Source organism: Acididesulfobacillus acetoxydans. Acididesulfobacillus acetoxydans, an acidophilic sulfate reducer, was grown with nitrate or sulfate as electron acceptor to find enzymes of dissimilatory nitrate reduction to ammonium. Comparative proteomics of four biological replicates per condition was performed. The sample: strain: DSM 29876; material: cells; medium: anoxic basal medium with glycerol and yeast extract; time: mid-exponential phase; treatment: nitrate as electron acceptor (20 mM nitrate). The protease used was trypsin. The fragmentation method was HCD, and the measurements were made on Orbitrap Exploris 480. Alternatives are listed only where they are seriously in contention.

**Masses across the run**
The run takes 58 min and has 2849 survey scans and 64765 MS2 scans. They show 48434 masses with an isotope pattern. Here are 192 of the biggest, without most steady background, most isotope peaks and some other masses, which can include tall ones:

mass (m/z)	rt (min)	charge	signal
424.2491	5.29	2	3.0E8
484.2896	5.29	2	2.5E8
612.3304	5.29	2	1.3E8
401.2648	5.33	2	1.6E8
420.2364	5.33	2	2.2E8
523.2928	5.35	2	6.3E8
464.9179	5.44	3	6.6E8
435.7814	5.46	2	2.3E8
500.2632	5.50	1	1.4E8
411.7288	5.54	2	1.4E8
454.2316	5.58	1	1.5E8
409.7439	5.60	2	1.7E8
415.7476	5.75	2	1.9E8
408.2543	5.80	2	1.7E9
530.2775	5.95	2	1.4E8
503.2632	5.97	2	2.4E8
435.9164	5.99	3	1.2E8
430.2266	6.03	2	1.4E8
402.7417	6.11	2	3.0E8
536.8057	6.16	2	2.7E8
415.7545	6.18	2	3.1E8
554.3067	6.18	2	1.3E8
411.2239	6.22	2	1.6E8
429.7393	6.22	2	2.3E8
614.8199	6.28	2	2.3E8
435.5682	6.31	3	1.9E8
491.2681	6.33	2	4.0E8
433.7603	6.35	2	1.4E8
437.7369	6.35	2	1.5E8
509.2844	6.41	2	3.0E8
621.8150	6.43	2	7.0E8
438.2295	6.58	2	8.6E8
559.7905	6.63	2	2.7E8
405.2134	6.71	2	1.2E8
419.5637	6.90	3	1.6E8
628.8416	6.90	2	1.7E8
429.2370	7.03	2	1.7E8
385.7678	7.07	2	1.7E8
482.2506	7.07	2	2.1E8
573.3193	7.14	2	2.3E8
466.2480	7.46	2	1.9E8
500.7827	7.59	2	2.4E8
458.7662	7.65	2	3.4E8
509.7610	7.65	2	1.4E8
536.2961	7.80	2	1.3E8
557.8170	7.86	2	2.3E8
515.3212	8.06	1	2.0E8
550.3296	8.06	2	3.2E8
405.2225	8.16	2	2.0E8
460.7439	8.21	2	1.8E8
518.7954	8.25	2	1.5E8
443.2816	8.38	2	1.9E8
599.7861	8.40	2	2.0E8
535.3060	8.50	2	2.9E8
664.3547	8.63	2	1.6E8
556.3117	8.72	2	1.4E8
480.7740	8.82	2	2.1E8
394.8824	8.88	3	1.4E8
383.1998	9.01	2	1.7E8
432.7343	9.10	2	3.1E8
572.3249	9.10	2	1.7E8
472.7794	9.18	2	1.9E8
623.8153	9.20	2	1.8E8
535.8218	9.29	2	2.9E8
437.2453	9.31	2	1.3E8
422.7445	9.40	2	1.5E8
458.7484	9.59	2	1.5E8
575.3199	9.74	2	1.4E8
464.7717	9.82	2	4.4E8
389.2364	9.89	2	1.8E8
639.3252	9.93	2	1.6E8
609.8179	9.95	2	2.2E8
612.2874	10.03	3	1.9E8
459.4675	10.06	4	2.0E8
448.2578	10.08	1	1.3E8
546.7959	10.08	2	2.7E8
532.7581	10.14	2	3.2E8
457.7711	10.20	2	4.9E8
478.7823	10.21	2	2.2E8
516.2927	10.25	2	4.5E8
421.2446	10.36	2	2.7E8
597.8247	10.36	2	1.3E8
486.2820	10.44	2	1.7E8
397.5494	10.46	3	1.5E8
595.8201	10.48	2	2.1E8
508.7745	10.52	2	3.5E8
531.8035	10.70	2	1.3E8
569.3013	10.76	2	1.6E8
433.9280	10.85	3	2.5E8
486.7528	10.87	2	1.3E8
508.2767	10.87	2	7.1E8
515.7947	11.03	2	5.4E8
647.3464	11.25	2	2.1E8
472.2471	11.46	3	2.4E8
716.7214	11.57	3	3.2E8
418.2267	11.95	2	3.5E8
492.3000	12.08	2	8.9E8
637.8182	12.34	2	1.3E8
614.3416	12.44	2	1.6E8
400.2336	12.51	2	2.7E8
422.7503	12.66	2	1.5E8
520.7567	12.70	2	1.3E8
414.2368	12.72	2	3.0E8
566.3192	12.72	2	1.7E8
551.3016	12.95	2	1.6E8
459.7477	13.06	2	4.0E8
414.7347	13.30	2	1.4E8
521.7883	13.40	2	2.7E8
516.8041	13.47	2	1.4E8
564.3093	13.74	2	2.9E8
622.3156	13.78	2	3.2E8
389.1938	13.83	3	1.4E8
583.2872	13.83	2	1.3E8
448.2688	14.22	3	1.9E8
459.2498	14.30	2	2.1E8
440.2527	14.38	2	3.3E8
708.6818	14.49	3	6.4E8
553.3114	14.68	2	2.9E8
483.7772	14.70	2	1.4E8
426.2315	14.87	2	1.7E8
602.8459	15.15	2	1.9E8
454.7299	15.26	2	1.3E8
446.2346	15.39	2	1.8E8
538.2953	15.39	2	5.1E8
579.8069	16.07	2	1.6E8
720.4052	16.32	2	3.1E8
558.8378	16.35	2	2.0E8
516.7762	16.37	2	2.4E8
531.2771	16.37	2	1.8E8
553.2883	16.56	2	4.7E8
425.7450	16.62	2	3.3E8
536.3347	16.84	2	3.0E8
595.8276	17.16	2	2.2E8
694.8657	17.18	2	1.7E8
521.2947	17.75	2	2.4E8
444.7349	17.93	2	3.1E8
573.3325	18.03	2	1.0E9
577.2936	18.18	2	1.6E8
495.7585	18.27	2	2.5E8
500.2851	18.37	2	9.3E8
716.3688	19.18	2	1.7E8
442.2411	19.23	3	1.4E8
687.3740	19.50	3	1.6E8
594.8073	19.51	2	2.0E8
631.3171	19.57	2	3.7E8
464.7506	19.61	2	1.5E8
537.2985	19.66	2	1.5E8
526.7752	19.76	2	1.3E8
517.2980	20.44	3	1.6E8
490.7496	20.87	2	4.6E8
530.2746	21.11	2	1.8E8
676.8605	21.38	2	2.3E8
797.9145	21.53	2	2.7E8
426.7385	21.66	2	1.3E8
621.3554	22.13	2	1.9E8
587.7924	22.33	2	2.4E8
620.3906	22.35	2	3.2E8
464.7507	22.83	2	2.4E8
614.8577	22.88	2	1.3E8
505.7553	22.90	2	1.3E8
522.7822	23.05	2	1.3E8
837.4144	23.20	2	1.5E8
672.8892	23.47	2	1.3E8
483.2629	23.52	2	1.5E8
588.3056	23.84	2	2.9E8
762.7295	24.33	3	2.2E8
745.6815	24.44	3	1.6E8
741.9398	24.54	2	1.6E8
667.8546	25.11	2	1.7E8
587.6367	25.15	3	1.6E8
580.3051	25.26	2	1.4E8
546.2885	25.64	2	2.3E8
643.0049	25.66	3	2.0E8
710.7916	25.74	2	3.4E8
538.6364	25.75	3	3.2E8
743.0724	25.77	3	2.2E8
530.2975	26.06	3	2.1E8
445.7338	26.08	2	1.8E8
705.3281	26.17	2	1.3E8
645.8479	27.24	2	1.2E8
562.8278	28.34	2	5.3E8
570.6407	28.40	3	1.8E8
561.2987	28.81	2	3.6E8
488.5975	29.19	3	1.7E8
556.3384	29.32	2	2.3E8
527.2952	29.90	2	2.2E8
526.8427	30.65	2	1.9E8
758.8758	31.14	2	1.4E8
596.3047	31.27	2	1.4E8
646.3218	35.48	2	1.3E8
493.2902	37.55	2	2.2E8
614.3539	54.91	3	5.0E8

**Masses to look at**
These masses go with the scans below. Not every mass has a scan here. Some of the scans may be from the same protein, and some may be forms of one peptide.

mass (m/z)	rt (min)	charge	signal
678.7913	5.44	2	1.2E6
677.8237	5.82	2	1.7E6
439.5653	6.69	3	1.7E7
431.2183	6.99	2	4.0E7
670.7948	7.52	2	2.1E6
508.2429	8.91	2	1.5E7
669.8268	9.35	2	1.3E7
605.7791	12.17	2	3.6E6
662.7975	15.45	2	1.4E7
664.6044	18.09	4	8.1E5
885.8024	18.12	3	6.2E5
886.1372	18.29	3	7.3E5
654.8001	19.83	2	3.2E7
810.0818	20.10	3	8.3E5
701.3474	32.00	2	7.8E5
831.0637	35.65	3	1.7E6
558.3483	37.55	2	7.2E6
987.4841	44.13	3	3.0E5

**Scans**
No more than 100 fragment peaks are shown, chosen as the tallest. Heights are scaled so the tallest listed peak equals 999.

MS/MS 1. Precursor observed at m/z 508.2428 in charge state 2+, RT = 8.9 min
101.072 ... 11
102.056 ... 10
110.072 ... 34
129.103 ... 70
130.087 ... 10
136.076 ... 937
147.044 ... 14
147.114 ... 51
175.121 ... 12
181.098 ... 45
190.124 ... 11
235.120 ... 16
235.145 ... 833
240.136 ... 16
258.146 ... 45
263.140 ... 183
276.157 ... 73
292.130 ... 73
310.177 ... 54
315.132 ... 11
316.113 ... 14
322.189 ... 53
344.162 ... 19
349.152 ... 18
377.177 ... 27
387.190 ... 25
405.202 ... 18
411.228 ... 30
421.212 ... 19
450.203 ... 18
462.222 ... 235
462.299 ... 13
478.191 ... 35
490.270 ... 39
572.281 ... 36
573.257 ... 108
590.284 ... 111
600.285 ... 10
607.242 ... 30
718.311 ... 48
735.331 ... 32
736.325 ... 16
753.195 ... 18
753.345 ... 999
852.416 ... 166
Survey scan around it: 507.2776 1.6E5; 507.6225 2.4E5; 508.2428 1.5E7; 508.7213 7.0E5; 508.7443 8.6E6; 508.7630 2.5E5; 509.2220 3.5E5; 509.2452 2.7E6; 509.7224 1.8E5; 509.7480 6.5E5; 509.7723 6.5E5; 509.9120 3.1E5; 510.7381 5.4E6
Sequences that fit:
1. YVYQGEEK, secure
Marked peaks: Q immonium (101.072), E immonium (102.056), y1-H2O (129.103), y1-NH3 (130.087), Y immonium (136.076), y1 (147.114), a2 (235.145), y2-H2O (258.146), b2 (263.140), y2 (276.157), internal YQ (292.130), internal QGE (315.132), internal YQG (349.152), y6++ (377.177), y3-H2O (387.190), y3 (405.202), y4 (462.222), y5-NH3 (573.257), y5 (590.284), y6-H2O (735.331), y6-NH3 (736.325), y6 (753.345), y7 (852.416)

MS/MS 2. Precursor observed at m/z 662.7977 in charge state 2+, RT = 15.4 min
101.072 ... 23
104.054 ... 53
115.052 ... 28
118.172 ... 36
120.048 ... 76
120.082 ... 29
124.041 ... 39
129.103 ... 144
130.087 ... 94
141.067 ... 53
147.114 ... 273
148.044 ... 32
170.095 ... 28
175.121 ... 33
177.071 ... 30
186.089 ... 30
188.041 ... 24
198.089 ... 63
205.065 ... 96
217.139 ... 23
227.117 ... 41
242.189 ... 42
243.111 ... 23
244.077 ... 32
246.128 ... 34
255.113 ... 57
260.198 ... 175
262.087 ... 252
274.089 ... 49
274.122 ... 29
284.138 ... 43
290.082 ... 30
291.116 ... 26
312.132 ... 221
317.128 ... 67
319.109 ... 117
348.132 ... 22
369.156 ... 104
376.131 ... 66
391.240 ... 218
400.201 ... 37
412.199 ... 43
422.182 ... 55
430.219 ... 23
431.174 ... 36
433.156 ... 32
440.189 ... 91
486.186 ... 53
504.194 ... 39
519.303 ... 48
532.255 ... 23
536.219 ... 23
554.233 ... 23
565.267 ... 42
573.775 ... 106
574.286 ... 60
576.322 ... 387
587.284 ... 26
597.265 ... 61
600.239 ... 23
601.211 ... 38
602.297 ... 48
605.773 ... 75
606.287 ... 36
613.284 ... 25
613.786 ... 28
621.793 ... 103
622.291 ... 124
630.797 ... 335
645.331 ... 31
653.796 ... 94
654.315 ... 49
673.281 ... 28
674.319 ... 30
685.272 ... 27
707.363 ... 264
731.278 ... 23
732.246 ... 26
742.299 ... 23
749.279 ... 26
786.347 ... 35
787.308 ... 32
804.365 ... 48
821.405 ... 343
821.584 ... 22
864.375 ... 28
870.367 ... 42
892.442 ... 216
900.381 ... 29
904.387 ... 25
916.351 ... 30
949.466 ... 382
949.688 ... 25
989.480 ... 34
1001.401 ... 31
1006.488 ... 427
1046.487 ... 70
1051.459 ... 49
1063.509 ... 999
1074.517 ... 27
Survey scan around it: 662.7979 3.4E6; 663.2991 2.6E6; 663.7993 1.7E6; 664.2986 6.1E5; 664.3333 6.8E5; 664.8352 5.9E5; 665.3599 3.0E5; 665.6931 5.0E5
Sequences that fit:
1. GGM(+15.99)GGGANMGQMLK, secure
Marked peaks: Q immonium (101.072), M immonium (104.054), b2 (115.052), y1-H2O (129.103), y1-NH3 (130.087), y1 (147.114), internal GM(+15.99)-CO (177.071), internal AN (186.089), b3-CH4SO (198.089), internal GM(+15.99) (205.065), y2-H2O (242.189), internal GAN (243.111), b3-H2O (244.077), b4-CH4SO (255.113), y2 (260.198), b3 (262.087), a4 (291.116), b5-CH4SO (312.132), internal ANM (317.128), b4 (319.109), b6-CH4SO (369.156), b5 (376.131), y3 (391.240), internal NMGQ (431.174), b6 (433.156), b7-CH4SO (440.189), b7 (504.194), y4 (519.303), y11++ (532.255), b8-CH4SO (554.233), y12-CH4SO++ (573.775), y5 (576.322), y12-NH3++ (597.265), b8-NH3 (601.211), y12++ (605.773), precursor-CH4SO++ (630.797), precursor-H2O++ (653.796), b9-CH4SO (685.272), y6 (707.363), b9-NH3 (732.246), b10-CH4SO (742.299), b9 (749.279), y7 (821.405), y8 (892.442), b11-H2O (916.351), y9 (949.466), b12-CH4SO (1001.401), y10 (1006.488), y11-NH3 (1046.487), y11 (1063.509)

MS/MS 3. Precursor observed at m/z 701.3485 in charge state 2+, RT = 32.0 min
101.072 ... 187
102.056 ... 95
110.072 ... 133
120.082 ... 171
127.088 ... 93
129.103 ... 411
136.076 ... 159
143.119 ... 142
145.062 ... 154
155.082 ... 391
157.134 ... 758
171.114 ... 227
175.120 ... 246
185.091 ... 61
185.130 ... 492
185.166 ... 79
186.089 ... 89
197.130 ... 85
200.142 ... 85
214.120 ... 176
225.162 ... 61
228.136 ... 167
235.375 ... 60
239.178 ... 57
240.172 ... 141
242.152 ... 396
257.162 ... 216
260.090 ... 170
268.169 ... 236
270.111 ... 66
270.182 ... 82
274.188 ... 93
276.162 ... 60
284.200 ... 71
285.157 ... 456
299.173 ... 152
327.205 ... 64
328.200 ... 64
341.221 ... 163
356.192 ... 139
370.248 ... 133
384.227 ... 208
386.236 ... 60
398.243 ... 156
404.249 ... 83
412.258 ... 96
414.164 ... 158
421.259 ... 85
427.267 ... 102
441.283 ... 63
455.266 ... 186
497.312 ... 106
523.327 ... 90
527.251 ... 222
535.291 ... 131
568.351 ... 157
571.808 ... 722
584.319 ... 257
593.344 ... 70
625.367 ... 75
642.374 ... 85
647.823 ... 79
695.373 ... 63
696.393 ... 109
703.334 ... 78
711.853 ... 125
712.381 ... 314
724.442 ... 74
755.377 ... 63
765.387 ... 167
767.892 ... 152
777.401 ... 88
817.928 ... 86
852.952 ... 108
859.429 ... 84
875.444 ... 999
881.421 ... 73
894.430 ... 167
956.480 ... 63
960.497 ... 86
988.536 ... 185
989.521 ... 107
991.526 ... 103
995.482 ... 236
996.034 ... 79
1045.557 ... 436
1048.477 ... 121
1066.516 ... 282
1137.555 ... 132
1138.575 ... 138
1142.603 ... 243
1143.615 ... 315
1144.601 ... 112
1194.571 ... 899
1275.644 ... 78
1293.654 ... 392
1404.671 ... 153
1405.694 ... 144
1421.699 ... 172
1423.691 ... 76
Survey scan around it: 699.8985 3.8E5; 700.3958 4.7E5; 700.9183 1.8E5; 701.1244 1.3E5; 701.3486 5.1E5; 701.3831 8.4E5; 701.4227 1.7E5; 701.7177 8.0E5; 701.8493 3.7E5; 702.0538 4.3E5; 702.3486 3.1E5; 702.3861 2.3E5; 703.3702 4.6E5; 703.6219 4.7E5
Sequences that fit:
1. SGDPGIYQYFVR, secure
Marked peaks: Q immonium (101.072), F immonium (120.082), Y immonium (136.076), b2 (145.062), y1 (175.120), y2-NH3 (257.162), b3 (260.090), internal PGI (268.169), internal GDP (270.111), y2 (274.188), b5 (414.164), y3 (421.259), b6 (527.251), y9++ (571.808), y4 (584.319), y5 (712.381), y6 (875.444), y7 (988.536), y8 (1045.557), y9 (1142.603), y9 iso1 (1143.615)
Another precursor seems to contribute: LAGGVAVIQVGAATETEMKEK (3+), giving b2 (185.130), b3 (242.152), b4 (299.173), b5 (398.243), y4 (535.291), b7 (568.351), y6 (765.387), y7 (894.430), y8 (995.482), y9 (1066.516), y10 (1137.555), y11 (1194.571), y12 (1293.654), y13 (1421.699)

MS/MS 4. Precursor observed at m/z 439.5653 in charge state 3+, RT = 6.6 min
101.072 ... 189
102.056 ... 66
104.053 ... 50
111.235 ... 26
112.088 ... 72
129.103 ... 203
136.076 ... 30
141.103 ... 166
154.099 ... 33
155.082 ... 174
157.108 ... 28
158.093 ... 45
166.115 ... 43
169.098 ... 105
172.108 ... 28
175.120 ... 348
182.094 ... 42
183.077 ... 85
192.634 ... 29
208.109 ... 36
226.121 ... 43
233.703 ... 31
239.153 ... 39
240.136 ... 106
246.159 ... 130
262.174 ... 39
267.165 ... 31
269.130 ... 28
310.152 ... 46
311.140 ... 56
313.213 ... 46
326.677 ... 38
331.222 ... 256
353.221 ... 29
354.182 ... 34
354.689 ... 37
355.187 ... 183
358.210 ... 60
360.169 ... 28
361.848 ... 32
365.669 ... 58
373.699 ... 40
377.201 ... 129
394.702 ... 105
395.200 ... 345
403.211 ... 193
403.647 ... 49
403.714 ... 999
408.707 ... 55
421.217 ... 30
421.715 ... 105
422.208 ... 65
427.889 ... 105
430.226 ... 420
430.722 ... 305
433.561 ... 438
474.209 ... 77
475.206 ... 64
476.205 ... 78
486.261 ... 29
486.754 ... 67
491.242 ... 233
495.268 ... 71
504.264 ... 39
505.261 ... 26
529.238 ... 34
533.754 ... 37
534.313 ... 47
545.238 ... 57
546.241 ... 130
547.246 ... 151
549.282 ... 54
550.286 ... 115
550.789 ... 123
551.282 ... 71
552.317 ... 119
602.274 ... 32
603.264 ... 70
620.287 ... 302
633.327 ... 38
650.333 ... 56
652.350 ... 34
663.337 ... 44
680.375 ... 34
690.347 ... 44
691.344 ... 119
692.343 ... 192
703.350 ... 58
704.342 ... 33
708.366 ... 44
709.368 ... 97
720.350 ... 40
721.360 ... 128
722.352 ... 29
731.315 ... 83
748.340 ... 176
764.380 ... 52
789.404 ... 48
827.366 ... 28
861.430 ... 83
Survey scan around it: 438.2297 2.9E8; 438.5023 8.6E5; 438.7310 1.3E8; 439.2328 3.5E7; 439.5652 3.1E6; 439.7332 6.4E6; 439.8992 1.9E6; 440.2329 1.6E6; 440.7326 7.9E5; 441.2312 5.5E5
Sequences that fit:
1. QAQKLQENMAR, secure
Marked peaks: a1 (101.072), E immonium (102.056), M immonium (104.053), R-NH3 immonium (112.088), y1-H2O (157.108), y1-NH3 (158.093), a2 (172.108), y1 (175.120), b2-H2O (182.094), b2-NH3 (183.077), y2 (246.159), b3-H2O (310.152), b3-NH3 (311.140), y3-NH3 (360.169), y6-H2O++ (365.669), y3 (377.201), precursor-H2O+++ (433.561), y8-H2O++ (486.261), y8-NH3++ (486.754), y4 (491.242), y8++ (495.268), y9-H2O++ (550.286), y9-NH3++ (550.789), b5-NH3 (552.317), y5-H2O (602.274), y5-NH3 (603.264), y5 (620.287), b6-NH3 (680.375), y6-NH3 (731.315), y6 (748.340), y7 (861.430)

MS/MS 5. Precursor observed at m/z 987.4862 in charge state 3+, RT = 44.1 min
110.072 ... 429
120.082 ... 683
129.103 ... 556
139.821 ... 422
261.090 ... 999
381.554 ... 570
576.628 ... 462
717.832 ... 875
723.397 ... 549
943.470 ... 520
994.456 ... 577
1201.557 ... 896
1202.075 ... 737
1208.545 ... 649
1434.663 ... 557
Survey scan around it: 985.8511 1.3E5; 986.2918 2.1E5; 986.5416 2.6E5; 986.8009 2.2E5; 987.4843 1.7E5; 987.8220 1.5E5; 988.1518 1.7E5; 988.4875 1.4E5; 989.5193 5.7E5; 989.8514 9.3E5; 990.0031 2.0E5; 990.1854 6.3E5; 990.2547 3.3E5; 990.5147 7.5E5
Sequences that fit:
1. MELEGLTIKPEAVDPEDVEMLEDMVK, uncertain
Marked peaks: y1-H2O (129.103), b2 (261.090), y12++ (717.832), y8 (994.456), y10 (1208.545), y12 (1434.663)

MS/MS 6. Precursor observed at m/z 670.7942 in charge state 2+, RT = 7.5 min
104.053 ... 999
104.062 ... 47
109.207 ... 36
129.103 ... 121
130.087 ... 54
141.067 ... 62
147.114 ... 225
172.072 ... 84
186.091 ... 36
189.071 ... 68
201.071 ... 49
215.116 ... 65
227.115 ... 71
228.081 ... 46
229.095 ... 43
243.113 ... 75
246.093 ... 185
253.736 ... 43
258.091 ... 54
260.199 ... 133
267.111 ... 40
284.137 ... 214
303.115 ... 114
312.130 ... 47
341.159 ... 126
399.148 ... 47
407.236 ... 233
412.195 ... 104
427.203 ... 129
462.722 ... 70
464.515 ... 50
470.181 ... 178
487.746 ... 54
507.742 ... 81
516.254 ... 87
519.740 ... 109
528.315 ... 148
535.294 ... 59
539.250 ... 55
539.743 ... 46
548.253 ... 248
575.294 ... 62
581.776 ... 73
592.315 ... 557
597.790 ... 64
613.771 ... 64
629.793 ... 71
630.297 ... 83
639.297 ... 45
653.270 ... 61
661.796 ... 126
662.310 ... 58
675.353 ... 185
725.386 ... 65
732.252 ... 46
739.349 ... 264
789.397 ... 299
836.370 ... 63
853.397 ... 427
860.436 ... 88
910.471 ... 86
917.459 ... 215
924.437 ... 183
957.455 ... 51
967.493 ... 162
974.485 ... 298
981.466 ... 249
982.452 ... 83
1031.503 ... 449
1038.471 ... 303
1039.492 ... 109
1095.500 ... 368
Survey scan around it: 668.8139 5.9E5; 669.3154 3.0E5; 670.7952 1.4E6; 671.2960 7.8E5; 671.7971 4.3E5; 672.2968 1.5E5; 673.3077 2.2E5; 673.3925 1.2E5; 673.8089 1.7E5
Compared with scan 2, the neutral mass is about 15.99 Da heavier. Recurring here: scan 2's y1 and y2. Moved by the same mass, divided by the ion's charge: scan 2's y3 to 407.236, y4 to 535.294, y5 to 592.315, y12++ to 613.771.
Sequences that fit:
1. GGMGGGANM(+15.99)GQM(+15.99)LK, secure
Marked peaks: M immonium (104.053), y1-H2O (129.103), y1-NH3 (130.087), y1 (147.114), internal GGG (172.072), internal AN (186.091), internal GM (189.071), b3-H2O (228.081), b3 (246.093), y2 (260.199), b4 (303.115), b6-H2O (399.148), y3 (407.236), y7++ (427.203), y8++ (462.722), b7-H2O (470.181), y10-CH4SO++ (487.746), y11-CH4SO++ (516.254), y10++ (519.740), y5-CH4SO (528.315), y4 (535.294), y11-NH3++ (539.743), y11++ (548.253), y5-NH3 (575.294), y12-CH4SO++ (581.776), y5 (592.315), y12++ (613.771), precursor-H2O++ (661.796), y6-CH4SO (675.353), b9-NH3 (732.252), y6 (739.349), y7-CH4SO (789.397), y7-NH3 (836.370), y7 (853.397), y8-CH4SO (860.436), y9-CH4SO (917.459), y8 (924.437), y10-CH4SO (974.485), y9 (981.466), y11-CH4SO (1031.503), y10 (1038.471), y11 (1095.500)

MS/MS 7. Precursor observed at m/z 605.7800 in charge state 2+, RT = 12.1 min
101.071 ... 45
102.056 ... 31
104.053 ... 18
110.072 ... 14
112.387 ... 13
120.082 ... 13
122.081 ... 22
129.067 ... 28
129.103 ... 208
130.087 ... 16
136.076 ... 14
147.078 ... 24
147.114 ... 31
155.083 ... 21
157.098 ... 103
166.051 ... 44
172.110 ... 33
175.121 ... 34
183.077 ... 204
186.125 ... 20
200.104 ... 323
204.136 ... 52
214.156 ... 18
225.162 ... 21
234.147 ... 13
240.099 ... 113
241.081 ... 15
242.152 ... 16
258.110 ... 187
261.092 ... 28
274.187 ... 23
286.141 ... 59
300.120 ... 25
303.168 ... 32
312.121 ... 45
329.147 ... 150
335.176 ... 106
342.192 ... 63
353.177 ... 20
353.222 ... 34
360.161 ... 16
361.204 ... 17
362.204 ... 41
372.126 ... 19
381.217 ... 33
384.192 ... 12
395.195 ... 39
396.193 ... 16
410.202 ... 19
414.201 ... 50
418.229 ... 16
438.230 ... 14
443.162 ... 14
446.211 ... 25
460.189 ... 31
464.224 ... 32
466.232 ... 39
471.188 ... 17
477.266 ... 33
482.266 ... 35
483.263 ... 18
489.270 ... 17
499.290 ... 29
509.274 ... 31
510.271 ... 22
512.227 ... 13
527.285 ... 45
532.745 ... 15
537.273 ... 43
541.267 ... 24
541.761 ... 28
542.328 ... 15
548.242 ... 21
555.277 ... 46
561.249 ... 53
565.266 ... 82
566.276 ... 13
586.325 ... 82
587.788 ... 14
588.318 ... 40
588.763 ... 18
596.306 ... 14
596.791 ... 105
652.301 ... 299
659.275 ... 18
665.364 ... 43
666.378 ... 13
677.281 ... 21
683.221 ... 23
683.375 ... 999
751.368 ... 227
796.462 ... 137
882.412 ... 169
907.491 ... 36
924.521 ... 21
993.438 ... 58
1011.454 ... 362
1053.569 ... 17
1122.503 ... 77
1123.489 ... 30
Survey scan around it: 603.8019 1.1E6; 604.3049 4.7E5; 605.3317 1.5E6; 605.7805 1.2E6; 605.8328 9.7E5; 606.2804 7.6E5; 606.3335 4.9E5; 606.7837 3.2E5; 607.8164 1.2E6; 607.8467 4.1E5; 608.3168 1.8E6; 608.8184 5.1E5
Sequences that fit:
1. AQEMVSTEMGK, secure
Marked peaks: Q immonium (101.071), E immonium (102.056), M immonium (104.053), y1-H2O (129.103), y1-NH3 (130.087), y1 (147.114), a2 (172.110), b2-NH3 (183.077), y2-H2O (186.125), b2 (200.104), y2 (204.136), b3-NH3 (312.121), b3 (329.147), y3 (335.176), internal EMV (360.161), b4-NH3 (443.162), y4-H2O (446.211), b4 (460.189), y4 (464.224), y5-NH3 (548.242), y10-H2O++ (561.249), y5 (565.266), y6 (652.301), y7 (751.368), y8 (882.412), y9-H2O (993.438), y9 (1011.454)
Another precursor seems to contribute: GVEQLPPAEAAK (2+), giving b2 (157.098), b3 (286.141), b4 (414.201), y4 (418.229), y5 (489.270), b5 (527.285), y6 (586.325), y7 (683.375), y8 (796.462), y9 (924.521), y10 (1053.569)

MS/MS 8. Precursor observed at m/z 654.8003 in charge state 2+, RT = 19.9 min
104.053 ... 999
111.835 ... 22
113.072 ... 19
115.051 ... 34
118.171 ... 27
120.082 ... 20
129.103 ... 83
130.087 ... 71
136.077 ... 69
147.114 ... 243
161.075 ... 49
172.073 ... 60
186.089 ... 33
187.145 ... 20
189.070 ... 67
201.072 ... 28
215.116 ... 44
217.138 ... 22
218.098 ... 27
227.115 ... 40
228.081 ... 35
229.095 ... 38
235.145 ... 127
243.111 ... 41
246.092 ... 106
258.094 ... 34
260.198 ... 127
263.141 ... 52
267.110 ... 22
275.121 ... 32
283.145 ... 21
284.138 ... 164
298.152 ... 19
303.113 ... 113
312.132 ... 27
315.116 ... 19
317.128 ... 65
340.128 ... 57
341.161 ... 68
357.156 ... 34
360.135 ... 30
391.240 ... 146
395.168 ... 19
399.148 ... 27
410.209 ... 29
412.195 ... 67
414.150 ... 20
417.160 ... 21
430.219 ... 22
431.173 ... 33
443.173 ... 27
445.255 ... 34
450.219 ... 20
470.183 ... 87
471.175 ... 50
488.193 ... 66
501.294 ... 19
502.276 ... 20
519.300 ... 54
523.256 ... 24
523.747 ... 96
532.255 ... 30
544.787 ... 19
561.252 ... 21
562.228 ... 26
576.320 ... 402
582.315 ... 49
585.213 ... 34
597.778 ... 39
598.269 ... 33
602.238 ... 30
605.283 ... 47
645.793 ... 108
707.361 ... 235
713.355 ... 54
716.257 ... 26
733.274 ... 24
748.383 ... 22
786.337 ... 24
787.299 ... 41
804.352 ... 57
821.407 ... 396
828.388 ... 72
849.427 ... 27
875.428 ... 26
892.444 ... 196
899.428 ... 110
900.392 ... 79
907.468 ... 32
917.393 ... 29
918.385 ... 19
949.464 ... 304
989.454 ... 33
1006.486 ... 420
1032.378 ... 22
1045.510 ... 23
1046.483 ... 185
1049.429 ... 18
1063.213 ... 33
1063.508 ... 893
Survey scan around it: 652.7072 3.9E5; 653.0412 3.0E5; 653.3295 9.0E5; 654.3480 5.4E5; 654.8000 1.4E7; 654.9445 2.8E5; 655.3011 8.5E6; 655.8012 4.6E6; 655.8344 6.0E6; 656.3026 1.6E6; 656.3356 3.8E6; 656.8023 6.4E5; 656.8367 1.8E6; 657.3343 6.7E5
Against scan 2, this peptide measures about 15.99 Da lighter. The peaks in common include that scan's y5, y6, y7, y8, y9, y10, y11 and y11++. Moved by the same mass: scan 2's b3 to 246.092, b4 to 303.113, b5 to 360.135, b6 to 417.160, b7 to 488.193.
Sequences that fit:
1. GGMGGGANMGQMLK, secure
Marked peaks: M immonium (104.053), b2 (115.051), y1-H2O (129.103), y1-NH3 (130.087), y1 (147.114), internal GM-CO (161.075), internal GGG (172.073), internal AN (186.089), internal GM (189.070), a3 (218.098), b3-H2O (228.081), internal GAN (243.111), b3 (246.092), y2 (260.198), a4 (275.121), b4 (303.113), internal ANM (317.128), b5 (360.135), y3 (391.240), b6-H2O (399.148), b6 (417.160), internal NMGQ (431.173), b7-H2O (470.183), b7 (488.193), y4-NH3 (502.276), y4 (519.300), y11-NH3++ (523.747), y11++ (532.255), y5 (576.320), b8-NH3 (585.213), y12++ (597.778), b8 (602.238), precursor-H2O++ (645.793), y6 (707.361), b9-NH3 (716.257), b9 (733.274), y7 (821.407), y8 (892.444), y9 (949.464), y10-NH3 (989.454), y10 (1006.486), b12-NH3 (1032.378), y11-NH3 (1046.483), y11 (1063.508)

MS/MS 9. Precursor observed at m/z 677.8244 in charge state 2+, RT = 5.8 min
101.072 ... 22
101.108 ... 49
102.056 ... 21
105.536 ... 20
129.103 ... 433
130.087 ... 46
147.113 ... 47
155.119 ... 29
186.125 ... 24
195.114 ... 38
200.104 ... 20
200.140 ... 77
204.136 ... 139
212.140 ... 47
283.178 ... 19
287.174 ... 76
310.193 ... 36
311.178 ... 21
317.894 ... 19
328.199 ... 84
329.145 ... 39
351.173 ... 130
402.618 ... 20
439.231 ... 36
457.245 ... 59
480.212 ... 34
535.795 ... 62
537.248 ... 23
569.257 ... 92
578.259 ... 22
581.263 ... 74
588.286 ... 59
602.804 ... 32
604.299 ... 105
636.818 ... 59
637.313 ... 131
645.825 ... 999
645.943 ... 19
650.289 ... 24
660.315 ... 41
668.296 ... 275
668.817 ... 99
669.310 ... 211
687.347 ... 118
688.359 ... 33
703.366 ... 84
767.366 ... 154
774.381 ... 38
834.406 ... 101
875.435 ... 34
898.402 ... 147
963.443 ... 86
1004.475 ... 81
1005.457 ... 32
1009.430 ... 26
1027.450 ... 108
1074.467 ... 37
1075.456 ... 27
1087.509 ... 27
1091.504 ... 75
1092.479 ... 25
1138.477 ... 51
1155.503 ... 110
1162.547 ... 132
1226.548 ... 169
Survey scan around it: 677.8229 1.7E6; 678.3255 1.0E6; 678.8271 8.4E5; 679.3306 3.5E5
Sequences that fit:
1. KAQEMVSTEM(+15.99)GK, secure
Marked peaks: Q immonium (101.072), a1 (101.108), E immonium (102.056), y1-H2O (129.103), y1-NH3 (130.087), y1 (147.113), y2-H2O (186.125), internal AQ (200.104), b2 (200.140), y2 (204.136), y3-CH4SO (287.174), b3-H2O (310.193), b3-NH3 (311.178), b3 (328.199), internal AQE (329.145), y3 (351.173), b4-H2O (439.231), b4 (457.245), y4 (480.212), y10-H2O++ (569.257), y10++ (578.259), y5 (581.263), b5 (588.286), y6-CH4SO (604.299), precursor-CH4SO++ (645.825), y6-H2O (650.289), y6 (668.296), precursor-H2O++ (668.817), precursor-NH3++ (669.310), b6 (687.347), y7-CH4SO (703.366), y7 (767.366), b7 (774.381), y8-CH4SO (834.406), b8 (875.435), y8 (898.402), b9 (1004.475), y9-H2O (1009.430), y9 (1027.450), b10-CH4SO (1087.509), y10-CH4SO (1091.504), y10-NH3 (1138.477), y10 (1155.503), y11-CH4SO (1162.547), y11 (1226.548)

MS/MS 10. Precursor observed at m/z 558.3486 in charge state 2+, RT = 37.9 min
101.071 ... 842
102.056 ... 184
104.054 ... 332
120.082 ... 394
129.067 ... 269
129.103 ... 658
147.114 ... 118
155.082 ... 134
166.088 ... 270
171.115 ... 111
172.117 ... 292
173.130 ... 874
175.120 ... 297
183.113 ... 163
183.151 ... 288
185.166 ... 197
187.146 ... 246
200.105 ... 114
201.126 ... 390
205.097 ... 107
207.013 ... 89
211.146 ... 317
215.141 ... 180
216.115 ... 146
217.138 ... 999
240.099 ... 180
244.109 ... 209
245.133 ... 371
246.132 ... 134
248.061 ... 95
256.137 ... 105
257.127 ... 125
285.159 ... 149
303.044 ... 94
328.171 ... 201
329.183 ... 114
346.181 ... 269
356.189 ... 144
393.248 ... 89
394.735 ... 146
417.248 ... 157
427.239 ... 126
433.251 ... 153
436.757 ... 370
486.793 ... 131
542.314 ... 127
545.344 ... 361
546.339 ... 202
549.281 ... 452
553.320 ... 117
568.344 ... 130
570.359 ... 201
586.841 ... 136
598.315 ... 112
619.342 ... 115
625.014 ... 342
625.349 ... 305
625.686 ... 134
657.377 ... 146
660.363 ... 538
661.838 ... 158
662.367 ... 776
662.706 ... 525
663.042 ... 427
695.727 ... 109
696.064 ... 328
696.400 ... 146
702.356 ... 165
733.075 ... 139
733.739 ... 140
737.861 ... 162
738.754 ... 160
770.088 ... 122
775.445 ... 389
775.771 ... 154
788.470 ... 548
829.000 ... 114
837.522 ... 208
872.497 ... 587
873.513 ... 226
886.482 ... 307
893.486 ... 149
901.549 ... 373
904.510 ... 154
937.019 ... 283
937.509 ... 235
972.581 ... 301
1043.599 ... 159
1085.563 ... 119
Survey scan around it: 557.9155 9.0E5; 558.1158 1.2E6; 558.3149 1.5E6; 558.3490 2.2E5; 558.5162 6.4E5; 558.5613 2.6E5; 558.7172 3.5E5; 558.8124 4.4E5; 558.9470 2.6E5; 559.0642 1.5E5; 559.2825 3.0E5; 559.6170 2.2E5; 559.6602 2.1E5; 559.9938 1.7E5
Sequences that fit:
1. LTGGLKIPGLF, probable
Marked peaks: F immonium (120.082), y1 (166.088), a2 (187.146), b2 (215.141), b4 (329.183), y4 (433.251), y5 (546.339), b6 (570.359), b9 (837.522), y9 (901.549)
Another precursor seems to contribute: MITVQQVITDRDTLAQALKDKIER (5+), giving y1 (175.120), b2 (245.133), b3 (346.181), y3 (417.248), y4 (545.344), y6 (788.470)

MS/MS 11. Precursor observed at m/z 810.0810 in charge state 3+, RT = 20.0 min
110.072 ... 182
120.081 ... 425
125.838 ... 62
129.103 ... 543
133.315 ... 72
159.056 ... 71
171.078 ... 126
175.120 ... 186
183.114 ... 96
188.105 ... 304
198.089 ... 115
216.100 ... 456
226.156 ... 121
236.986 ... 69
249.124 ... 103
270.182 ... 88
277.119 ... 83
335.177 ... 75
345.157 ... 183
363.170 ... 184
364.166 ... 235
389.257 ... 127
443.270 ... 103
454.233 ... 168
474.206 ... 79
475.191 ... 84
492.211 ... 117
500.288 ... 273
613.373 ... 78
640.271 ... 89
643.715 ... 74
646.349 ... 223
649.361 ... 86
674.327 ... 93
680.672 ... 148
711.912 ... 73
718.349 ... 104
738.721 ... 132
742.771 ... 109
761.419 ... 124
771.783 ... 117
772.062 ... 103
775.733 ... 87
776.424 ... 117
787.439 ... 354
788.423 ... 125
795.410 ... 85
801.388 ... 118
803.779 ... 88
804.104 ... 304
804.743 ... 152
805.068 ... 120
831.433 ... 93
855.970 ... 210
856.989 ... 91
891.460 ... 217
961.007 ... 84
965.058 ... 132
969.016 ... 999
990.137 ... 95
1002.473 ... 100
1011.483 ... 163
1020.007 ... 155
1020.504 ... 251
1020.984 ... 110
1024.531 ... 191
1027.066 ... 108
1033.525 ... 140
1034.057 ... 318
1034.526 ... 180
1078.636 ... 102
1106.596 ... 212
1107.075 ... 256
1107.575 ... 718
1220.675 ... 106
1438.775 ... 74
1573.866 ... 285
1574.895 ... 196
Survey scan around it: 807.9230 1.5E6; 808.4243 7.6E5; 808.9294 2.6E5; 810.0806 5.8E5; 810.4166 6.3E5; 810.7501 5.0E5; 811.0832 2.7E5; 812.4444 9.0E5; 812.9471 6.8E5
Sequences that fit:
1. NTFEPEHPGTVISKDYIGPQAK, secure
Marked peaks: H immonium (110.072), F immonium (120.081), y1-H2O (129.103), a2 (188.105), b2-H2O (198.089), b2 (216.100), internal TF (249.124), internal FE (277.119), a3 (335.177), b3-H2O (345.157), b3 (363.170), internal PEH (364.166), y4 (443.270), b4-H2O (474.206), b4-NH3 (475.191), b4 (492.211), y5 (500.288), y6 (613.373), y15++ (787.439), y16++ (855.970), y8 (891.460), y18++ (969.016), y19-H2O++ (1024.531), y10 (1106.596), y20++ (1107.075), y15 (1573.866)

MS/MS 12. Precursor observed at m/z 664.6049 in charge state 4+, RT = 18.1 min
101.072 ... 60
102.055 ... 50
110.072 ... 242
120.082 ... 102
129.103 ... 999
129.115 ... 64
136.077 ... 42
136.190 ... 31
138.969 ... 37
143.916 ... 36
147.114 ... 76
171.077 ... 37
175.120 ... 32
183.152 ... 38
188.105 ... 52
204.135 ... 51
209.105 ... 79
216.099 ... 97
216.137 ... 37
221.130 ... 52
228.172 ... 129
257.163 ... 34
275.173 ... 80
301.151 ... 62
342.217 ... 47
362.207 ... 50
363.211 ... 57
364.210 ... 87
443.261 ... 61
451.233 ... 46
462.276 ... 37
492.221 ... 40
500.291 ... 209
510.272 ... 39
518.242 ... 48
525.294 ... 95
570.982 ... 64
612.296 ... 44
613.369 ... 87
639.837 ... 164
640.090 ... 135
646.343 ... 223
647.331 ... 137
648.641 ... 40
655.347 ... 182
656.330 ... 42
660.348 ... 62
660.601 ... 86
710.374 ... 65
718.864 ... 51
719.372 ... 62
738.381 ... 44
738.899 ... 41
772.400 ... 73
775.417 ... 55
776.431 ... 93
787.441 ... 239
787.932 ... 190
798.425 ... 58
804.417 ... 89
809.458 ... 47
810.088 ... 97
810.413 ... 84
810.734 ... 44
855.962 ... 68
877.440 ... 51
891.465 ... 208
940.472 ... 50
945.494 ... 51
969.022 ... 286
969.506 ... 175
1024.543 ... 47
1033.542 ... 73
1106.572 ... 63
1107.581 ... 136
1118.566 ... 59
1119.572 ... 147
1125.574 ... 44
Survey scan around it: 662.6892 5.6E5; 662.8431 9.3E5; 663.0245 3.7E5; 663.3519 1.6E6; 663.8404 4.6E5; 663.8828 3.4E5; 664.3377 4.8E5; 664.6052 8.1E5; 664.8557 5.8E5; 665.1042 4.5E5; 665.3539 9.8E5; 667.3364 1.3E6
Against scan 11, this peptide measures about 227.17 Da heavier. Shared peaks include that scan's y5, y6, y8, y10, y15++, y16++ and y18++. Moved by the same mass: that scan's b2 to 443.261 (b4 here), b4 to 719.372 (b6 here).
Sequences that fit:
1. VKNTFEPEHPGTVISKDYIGPQAK, secure
Marked peaks: Q immonium (101.072), E immonium (102.055), H immonium (110.072), F immonium (120.082), y1-H2O (129.103), Y immonium (136.077), y1 (147.114), internal NT-CO (188.105), internal NT (216.099), internal SK (216.137), b2 (228.172), b3 (342.217), b4 (443.261), y5 (500.291), y9++ (510.272), y15+++ (525.294), y16+++ (570.982), y6 (613.369), y23++++ (639.837), y23++++ iso1 (640.090), y18+++ (646.343), precursor-NH3++++ (660.348), precursor-NH3++++ iso1 (660.601), b13++ (718.864), b6 (719.372), b20+++ (738.381), y14++ (738.899), b14++ (775.417), y7 (776.431), y15++ (787.441), b7-H2O (798.425), y22+++ (810.088), b15-NH3++ (810.413), y16++ (855.962), y8 (891.465), b17++ (940.472), y18++ (969.022), y19-H2O++ (1024.543), y19++ (1033.542), y10 (1106.572)

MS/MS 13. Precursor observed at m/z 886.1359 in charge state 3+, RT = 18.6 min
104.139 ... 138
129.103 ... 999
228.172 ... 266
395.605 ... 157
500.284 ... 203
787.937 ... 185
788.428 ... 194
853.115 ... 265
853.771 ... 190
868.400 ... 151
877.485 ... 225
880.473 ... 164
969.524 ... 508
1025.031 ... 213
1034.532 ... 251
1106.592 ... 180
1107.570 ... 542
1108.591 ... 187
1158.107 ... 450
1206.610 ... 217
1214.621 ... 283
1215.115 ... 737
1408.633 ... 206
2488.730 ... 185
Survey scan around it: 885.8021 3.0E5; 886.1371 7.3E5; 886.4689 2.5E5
Sequences that fit:
1. VKNTFEPEHPGTVISKDYIGPQAK via the M+1 peak, uncertain
2. VKN(+0.98)TFEPEHPGTVISKDYIGPQAK, outside chance
Marked peaks under the best match: y1-H2O (129.103), b2 (228.172), y5 (500.284), y19-NH3++ (1025.031), y10 (1106.592), y22++ (1214.621), y22++ iso1 (1215.115)

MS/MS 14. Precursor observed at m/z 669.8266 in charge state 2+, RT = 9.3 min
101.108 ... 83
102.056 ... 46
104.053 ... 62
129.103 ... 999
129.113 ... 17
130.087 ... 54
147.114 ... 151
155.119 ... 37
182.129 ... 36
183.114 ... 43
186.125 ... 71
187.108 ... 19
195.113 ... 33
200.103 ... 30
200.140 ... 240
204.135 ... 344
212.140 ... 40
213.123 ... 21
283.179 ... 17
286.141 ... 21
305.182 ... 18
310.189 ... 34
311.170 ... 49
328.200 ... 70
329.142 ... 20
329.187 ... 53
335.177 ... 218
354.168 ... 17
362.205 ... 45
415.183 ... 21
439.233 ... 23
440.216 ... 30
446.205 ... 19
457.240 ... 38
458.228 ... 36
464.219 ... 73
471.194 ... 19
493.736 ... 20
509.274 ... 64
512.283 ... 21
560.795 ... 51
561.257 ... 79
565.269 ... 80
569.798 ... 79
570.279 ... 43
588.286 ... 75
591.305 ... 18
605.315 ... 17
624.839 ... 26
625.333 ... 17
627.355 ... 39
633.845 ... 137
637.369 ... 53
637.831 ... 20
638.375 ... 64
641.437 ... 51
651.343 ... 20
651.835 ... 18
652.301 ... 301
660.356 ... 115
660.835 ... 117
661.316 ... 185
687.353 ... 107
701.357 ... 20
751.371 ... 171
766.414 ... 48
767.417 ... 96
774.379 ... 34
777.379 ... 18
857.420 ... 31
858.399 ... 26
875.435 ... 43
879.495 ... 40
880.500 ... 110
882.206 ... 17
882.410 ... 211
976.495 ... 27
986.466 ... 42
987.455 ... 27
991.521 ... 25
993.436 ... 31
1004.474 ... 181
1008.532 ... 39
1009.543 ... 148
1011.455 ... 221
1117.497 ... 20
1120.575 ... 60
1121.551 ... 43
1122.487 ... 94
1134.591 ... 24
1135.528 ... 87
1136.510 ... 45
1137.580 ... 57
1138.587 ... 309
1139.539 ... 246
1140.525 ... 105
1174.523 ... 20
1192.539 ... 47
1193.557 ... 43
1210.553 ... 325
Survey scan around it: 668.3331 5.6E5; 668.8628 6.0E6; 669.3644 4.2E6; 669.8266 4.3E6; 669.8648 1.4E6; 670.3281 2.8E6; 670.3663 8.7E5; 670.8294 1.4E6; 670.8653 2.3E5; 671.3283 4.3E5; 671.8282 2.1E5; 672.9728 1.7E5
Against scan 9, the neutral mass is about 16.00 Da lighter. The peaks in common include scan 9's b4, b5, b6, b7, b8, b9, y1 and y2. Shifted by that mass: that scan's y3 to 335.177, y4 to 464.219, y5 to 565.269, y6 to 652.301, y7 to 751.371.
Sequences that fit:
1. KAQEMVSTEMGK, secure
Marked peaks: a1 (101.108), E immonium (102.056), M immonium (104.053), y1-H2O (129.103), y1-NH3 (130.087), y1 (147.114), b2-H2O (182.129), b2-NH3 (183.114), y2-H2O (186.125), y2-NH3 (187.108), internal AQ (200.103), b2 (200.140), y2 (204.135), b3-H2O (310.189), b3-NH3 (311.170), b3 (328.200), y3 (335.177), b4-H2O (439.233), b4-NH3 (440.216), y4-H2O (446.205), b4 (457.240), y4 (464.219), b9-H2O++ (493.736), y10-H2O++ (561.257), y5 (565.269), b5-H2O (570.279), b5 (588.286), y6 (652.301), precursor-NH3++ (661.316), b6 (687.353), y7 (751.371), b7 (774.379), b8-H2O (857.420), b8 (875.435), y8 (882.410), b9-H2O (986.466), b9-NH3 (987.455), y9-H2O (993.436), b9 (1004.474), y9 (1011.455), y10-NH3 (1122.487), b10 (1135.528), b11-H2O (1174.523), b11 (1192.539), y11 (1210.553)
Another precursor seems to contribute: AKEELEKFGTGK (2+), giving y3 (305.182), y4 (362.205), b4 (458.228), y5 (509.274), y6 (637.369), y7 (766.414), y8 (879.495), y10 (1137.580)

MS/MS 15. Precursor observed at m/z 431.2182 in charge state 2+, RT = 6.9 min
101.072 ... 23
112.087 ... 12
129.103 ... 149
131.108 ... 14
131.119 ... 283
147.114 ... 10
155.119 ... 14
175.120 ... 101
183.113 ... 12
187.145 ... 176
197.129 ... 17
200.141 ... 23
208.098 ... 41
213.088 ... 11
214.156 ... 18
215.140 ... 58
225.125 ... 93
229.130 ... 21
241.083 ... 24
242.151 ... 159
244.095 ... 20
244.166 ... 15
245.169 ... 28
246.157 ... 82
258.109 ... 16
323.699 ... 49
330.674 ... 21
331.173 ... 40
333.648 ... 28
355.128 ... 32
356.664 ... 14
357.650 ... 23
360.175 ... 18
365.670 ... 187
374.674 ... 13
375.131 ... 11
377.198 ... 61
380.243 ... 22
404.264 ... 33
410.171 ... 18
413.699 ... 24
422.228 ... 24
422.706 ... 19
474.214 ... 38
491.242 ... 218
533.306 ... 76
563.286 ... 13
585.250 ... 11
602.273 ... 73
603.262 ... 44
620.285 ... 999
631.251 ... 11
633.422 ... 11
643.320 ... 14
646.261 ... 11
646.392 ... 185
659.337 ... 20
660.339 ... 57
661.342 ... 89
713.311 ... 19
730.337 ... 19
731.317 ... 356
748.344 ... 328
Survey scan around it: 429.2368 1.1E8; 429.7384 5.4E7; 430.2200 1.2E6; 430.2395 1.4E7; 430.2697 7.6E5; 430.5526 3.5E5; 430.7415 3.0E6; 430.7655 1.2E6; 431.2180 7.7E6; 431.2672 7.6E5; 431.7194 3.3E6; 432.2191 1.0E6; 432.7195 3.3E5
Relative to scan 4, the neutral mass is about 455.25 Da lighter. Recurring here: scan 4's y1, y2, y3, y4, y5 and y6.
Sequences that fit:
1. LQENMAR, secure
Marked peaks: Q immonium (101.072), R-NH3 immonium (112.087), y1 (175.120), a2 (214.156), b2-NH3 (225.125), y2-NH3 (229.130), b2 (242.151), internal EN (244.095), y2 (246.157), internal QE (258.109), y3-NH3 (360.175), y6-H2O++ (365.670), y6++ (374.674), y3 (377.198), precursor-NH3++ (422.706), y4-NH3 (474.214), y4 (491.242), y5-H2O (602.273), y5-NH3 (603.262), y5 (620.285), y6-H2O (730.337), y6-NH3 (731.317), y6 (748.344)

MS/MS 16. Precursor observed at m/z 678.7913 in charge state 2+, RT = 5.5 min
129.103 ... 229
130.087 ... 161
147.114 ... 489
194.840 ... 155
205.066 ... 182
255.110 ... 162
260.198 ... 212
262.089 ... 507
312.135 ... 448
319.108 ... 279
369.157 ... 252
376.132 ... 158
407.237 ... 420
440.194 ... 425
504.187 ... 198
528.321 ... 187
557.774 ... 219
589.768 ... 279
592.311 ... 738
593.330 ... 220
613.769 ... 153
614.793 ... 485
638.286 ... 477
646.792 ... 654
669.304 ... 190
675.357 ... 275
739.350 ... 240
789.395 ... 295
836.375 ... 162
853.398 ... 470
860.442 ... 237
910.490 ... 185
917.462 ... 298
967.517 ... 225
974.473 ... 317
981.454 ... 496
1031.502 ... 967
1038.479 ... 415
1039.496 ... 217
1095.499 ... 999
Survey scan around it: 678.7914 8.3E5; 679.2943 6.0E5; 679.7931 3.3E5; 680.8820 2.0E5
Against scan 6, this peptide measures about 15.99 Da heavier. Recurring here: that scan's y1, y2, y6, y7, y9, y10 and y11. Moved by the same mass: that scan's b3 to 262.089, b4 to 319.108.
Sequences that fit:
1. GGM(+15.99)GGGANM(+31.99)GQMLK, uncertain
2. GGM(+15.99)GGGANMGQM(+31.99)LK, outside chance
Marked peaks under the best match: y1-H2O (129.103), y1-NH3 (130.087), y1 (147.114), b4-CH4SO (255.110), y2 (260.198), b3 (262.089), b5-CH4SO (312.135), b4 (319.108), b6-CH4SO (369.157), b5 (376.132), b7-CH4SO (440.194), b7 (504.187), precursor-CH4SO++ (646.792), y6 (739.350), y7-NH3 (836.375), y7 (853.398), y9 (981.454), y10 (1038.479), y11 (1095.499)

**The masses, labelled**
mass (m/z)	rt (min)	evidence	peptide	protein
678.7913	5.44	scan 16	GGM(+15.99)GGGANM(+31.99)GQMLK (site uncertain)	Nucleoid-associated protein DEACI_0491 (A0A8S0XUY3)
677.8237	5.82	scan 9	KAQEMVSTEM(+15.99)GK	Nucleoid-associated protein DEACI_0491 (A0A8S0XUY3)
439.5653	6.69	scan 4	QAQKLQENMAR	Nucleoid-associated protein DEACI_0491 (A0A8S0XUY3)
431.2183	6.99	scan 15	LQENMAR	Nucleoid-associated protein DEACI_0491 (A0A8S0XUY3)
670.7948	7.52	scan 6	GGMGGGANM(+15.99)GQM(+15.99)LK	Nucleoid-associated protein DEACI_0491 (A0A8S0XUY3)
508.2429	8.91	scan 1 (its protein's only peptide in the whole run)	YVYQGEEK	Uncharacterized protein (A0A8S0WFM4) (rests on one peptide)
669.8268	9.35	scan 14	KAQEMVSTEMGK	Nucleoid-associated protein DEACI_0491 (A0A8S0XUY3)
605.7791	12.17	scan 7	AQEMVSTEMGK	Nucleoid-associated protein DEACI_0491 (A0A8S0XUY3)
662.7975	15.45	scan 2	GGM(+15.99)GGGANMGQMLK	Nucleoid-associated protein DEACI_0491 (A0A8S0XUY3)
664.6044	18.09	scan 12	VKNTFEPEHPGTVISKDYIGPQAK	aspartate kinase (A0A8S0X623)
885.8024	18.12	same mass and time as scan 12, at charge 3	VKNTFEPEHPGTVISKDYIGPQAK	aspartate kinase (A0A8S0X623)
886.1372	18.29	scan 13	VKNTFEPEHPGTVISKDYIGPQAK via the M+1 peak (only a guess)	aspartate kinase (A0A8S0X623), if the peptide is right
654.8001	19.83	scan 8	GGMGGGANMGQMLK	Nucleoid-associated protein DEACI_0491 (A0A8S0XUY3)
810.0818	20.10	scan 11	NTFEPEHPGTVISKDYIGPQAK	aspartate kinase (A0A8S0X623)
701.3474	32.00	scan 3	SGDPGIYQYFVR	aspartate kinase (A0A8S0X623)
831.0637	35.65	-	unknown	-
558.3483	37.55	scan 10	LTGGLKIPGLF	Nucleoid-associated protein DEACI_0491 (A0A8S0XUY3)
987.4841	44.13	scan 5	MELEGLTIKPEAVDPEDVEMLEDMVK (uncertain)	Nucleoid-associated protein DEACI_0491 (A0A8S0XUY3), if the peptide is right

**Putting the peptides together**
- Scans 2, 4, 6, 7, 8, 9, 10, 14, 15 and 16: 6 peptides of Nucleoid-associated protein DEACI_0491 (DEACI_0491, A0A8S0XUY3). These scans cover residues 5-29 and 90-112 of its 112 residues. Scan 5 may belong here too.
- Scans 3, 11 and 12: 3 peptides of aspartate kinase (DEACI_2482, A0A8S0X623). These scans cover residues 44-55 and 281-304 of its 450 residues. Scan 13 may belong here too.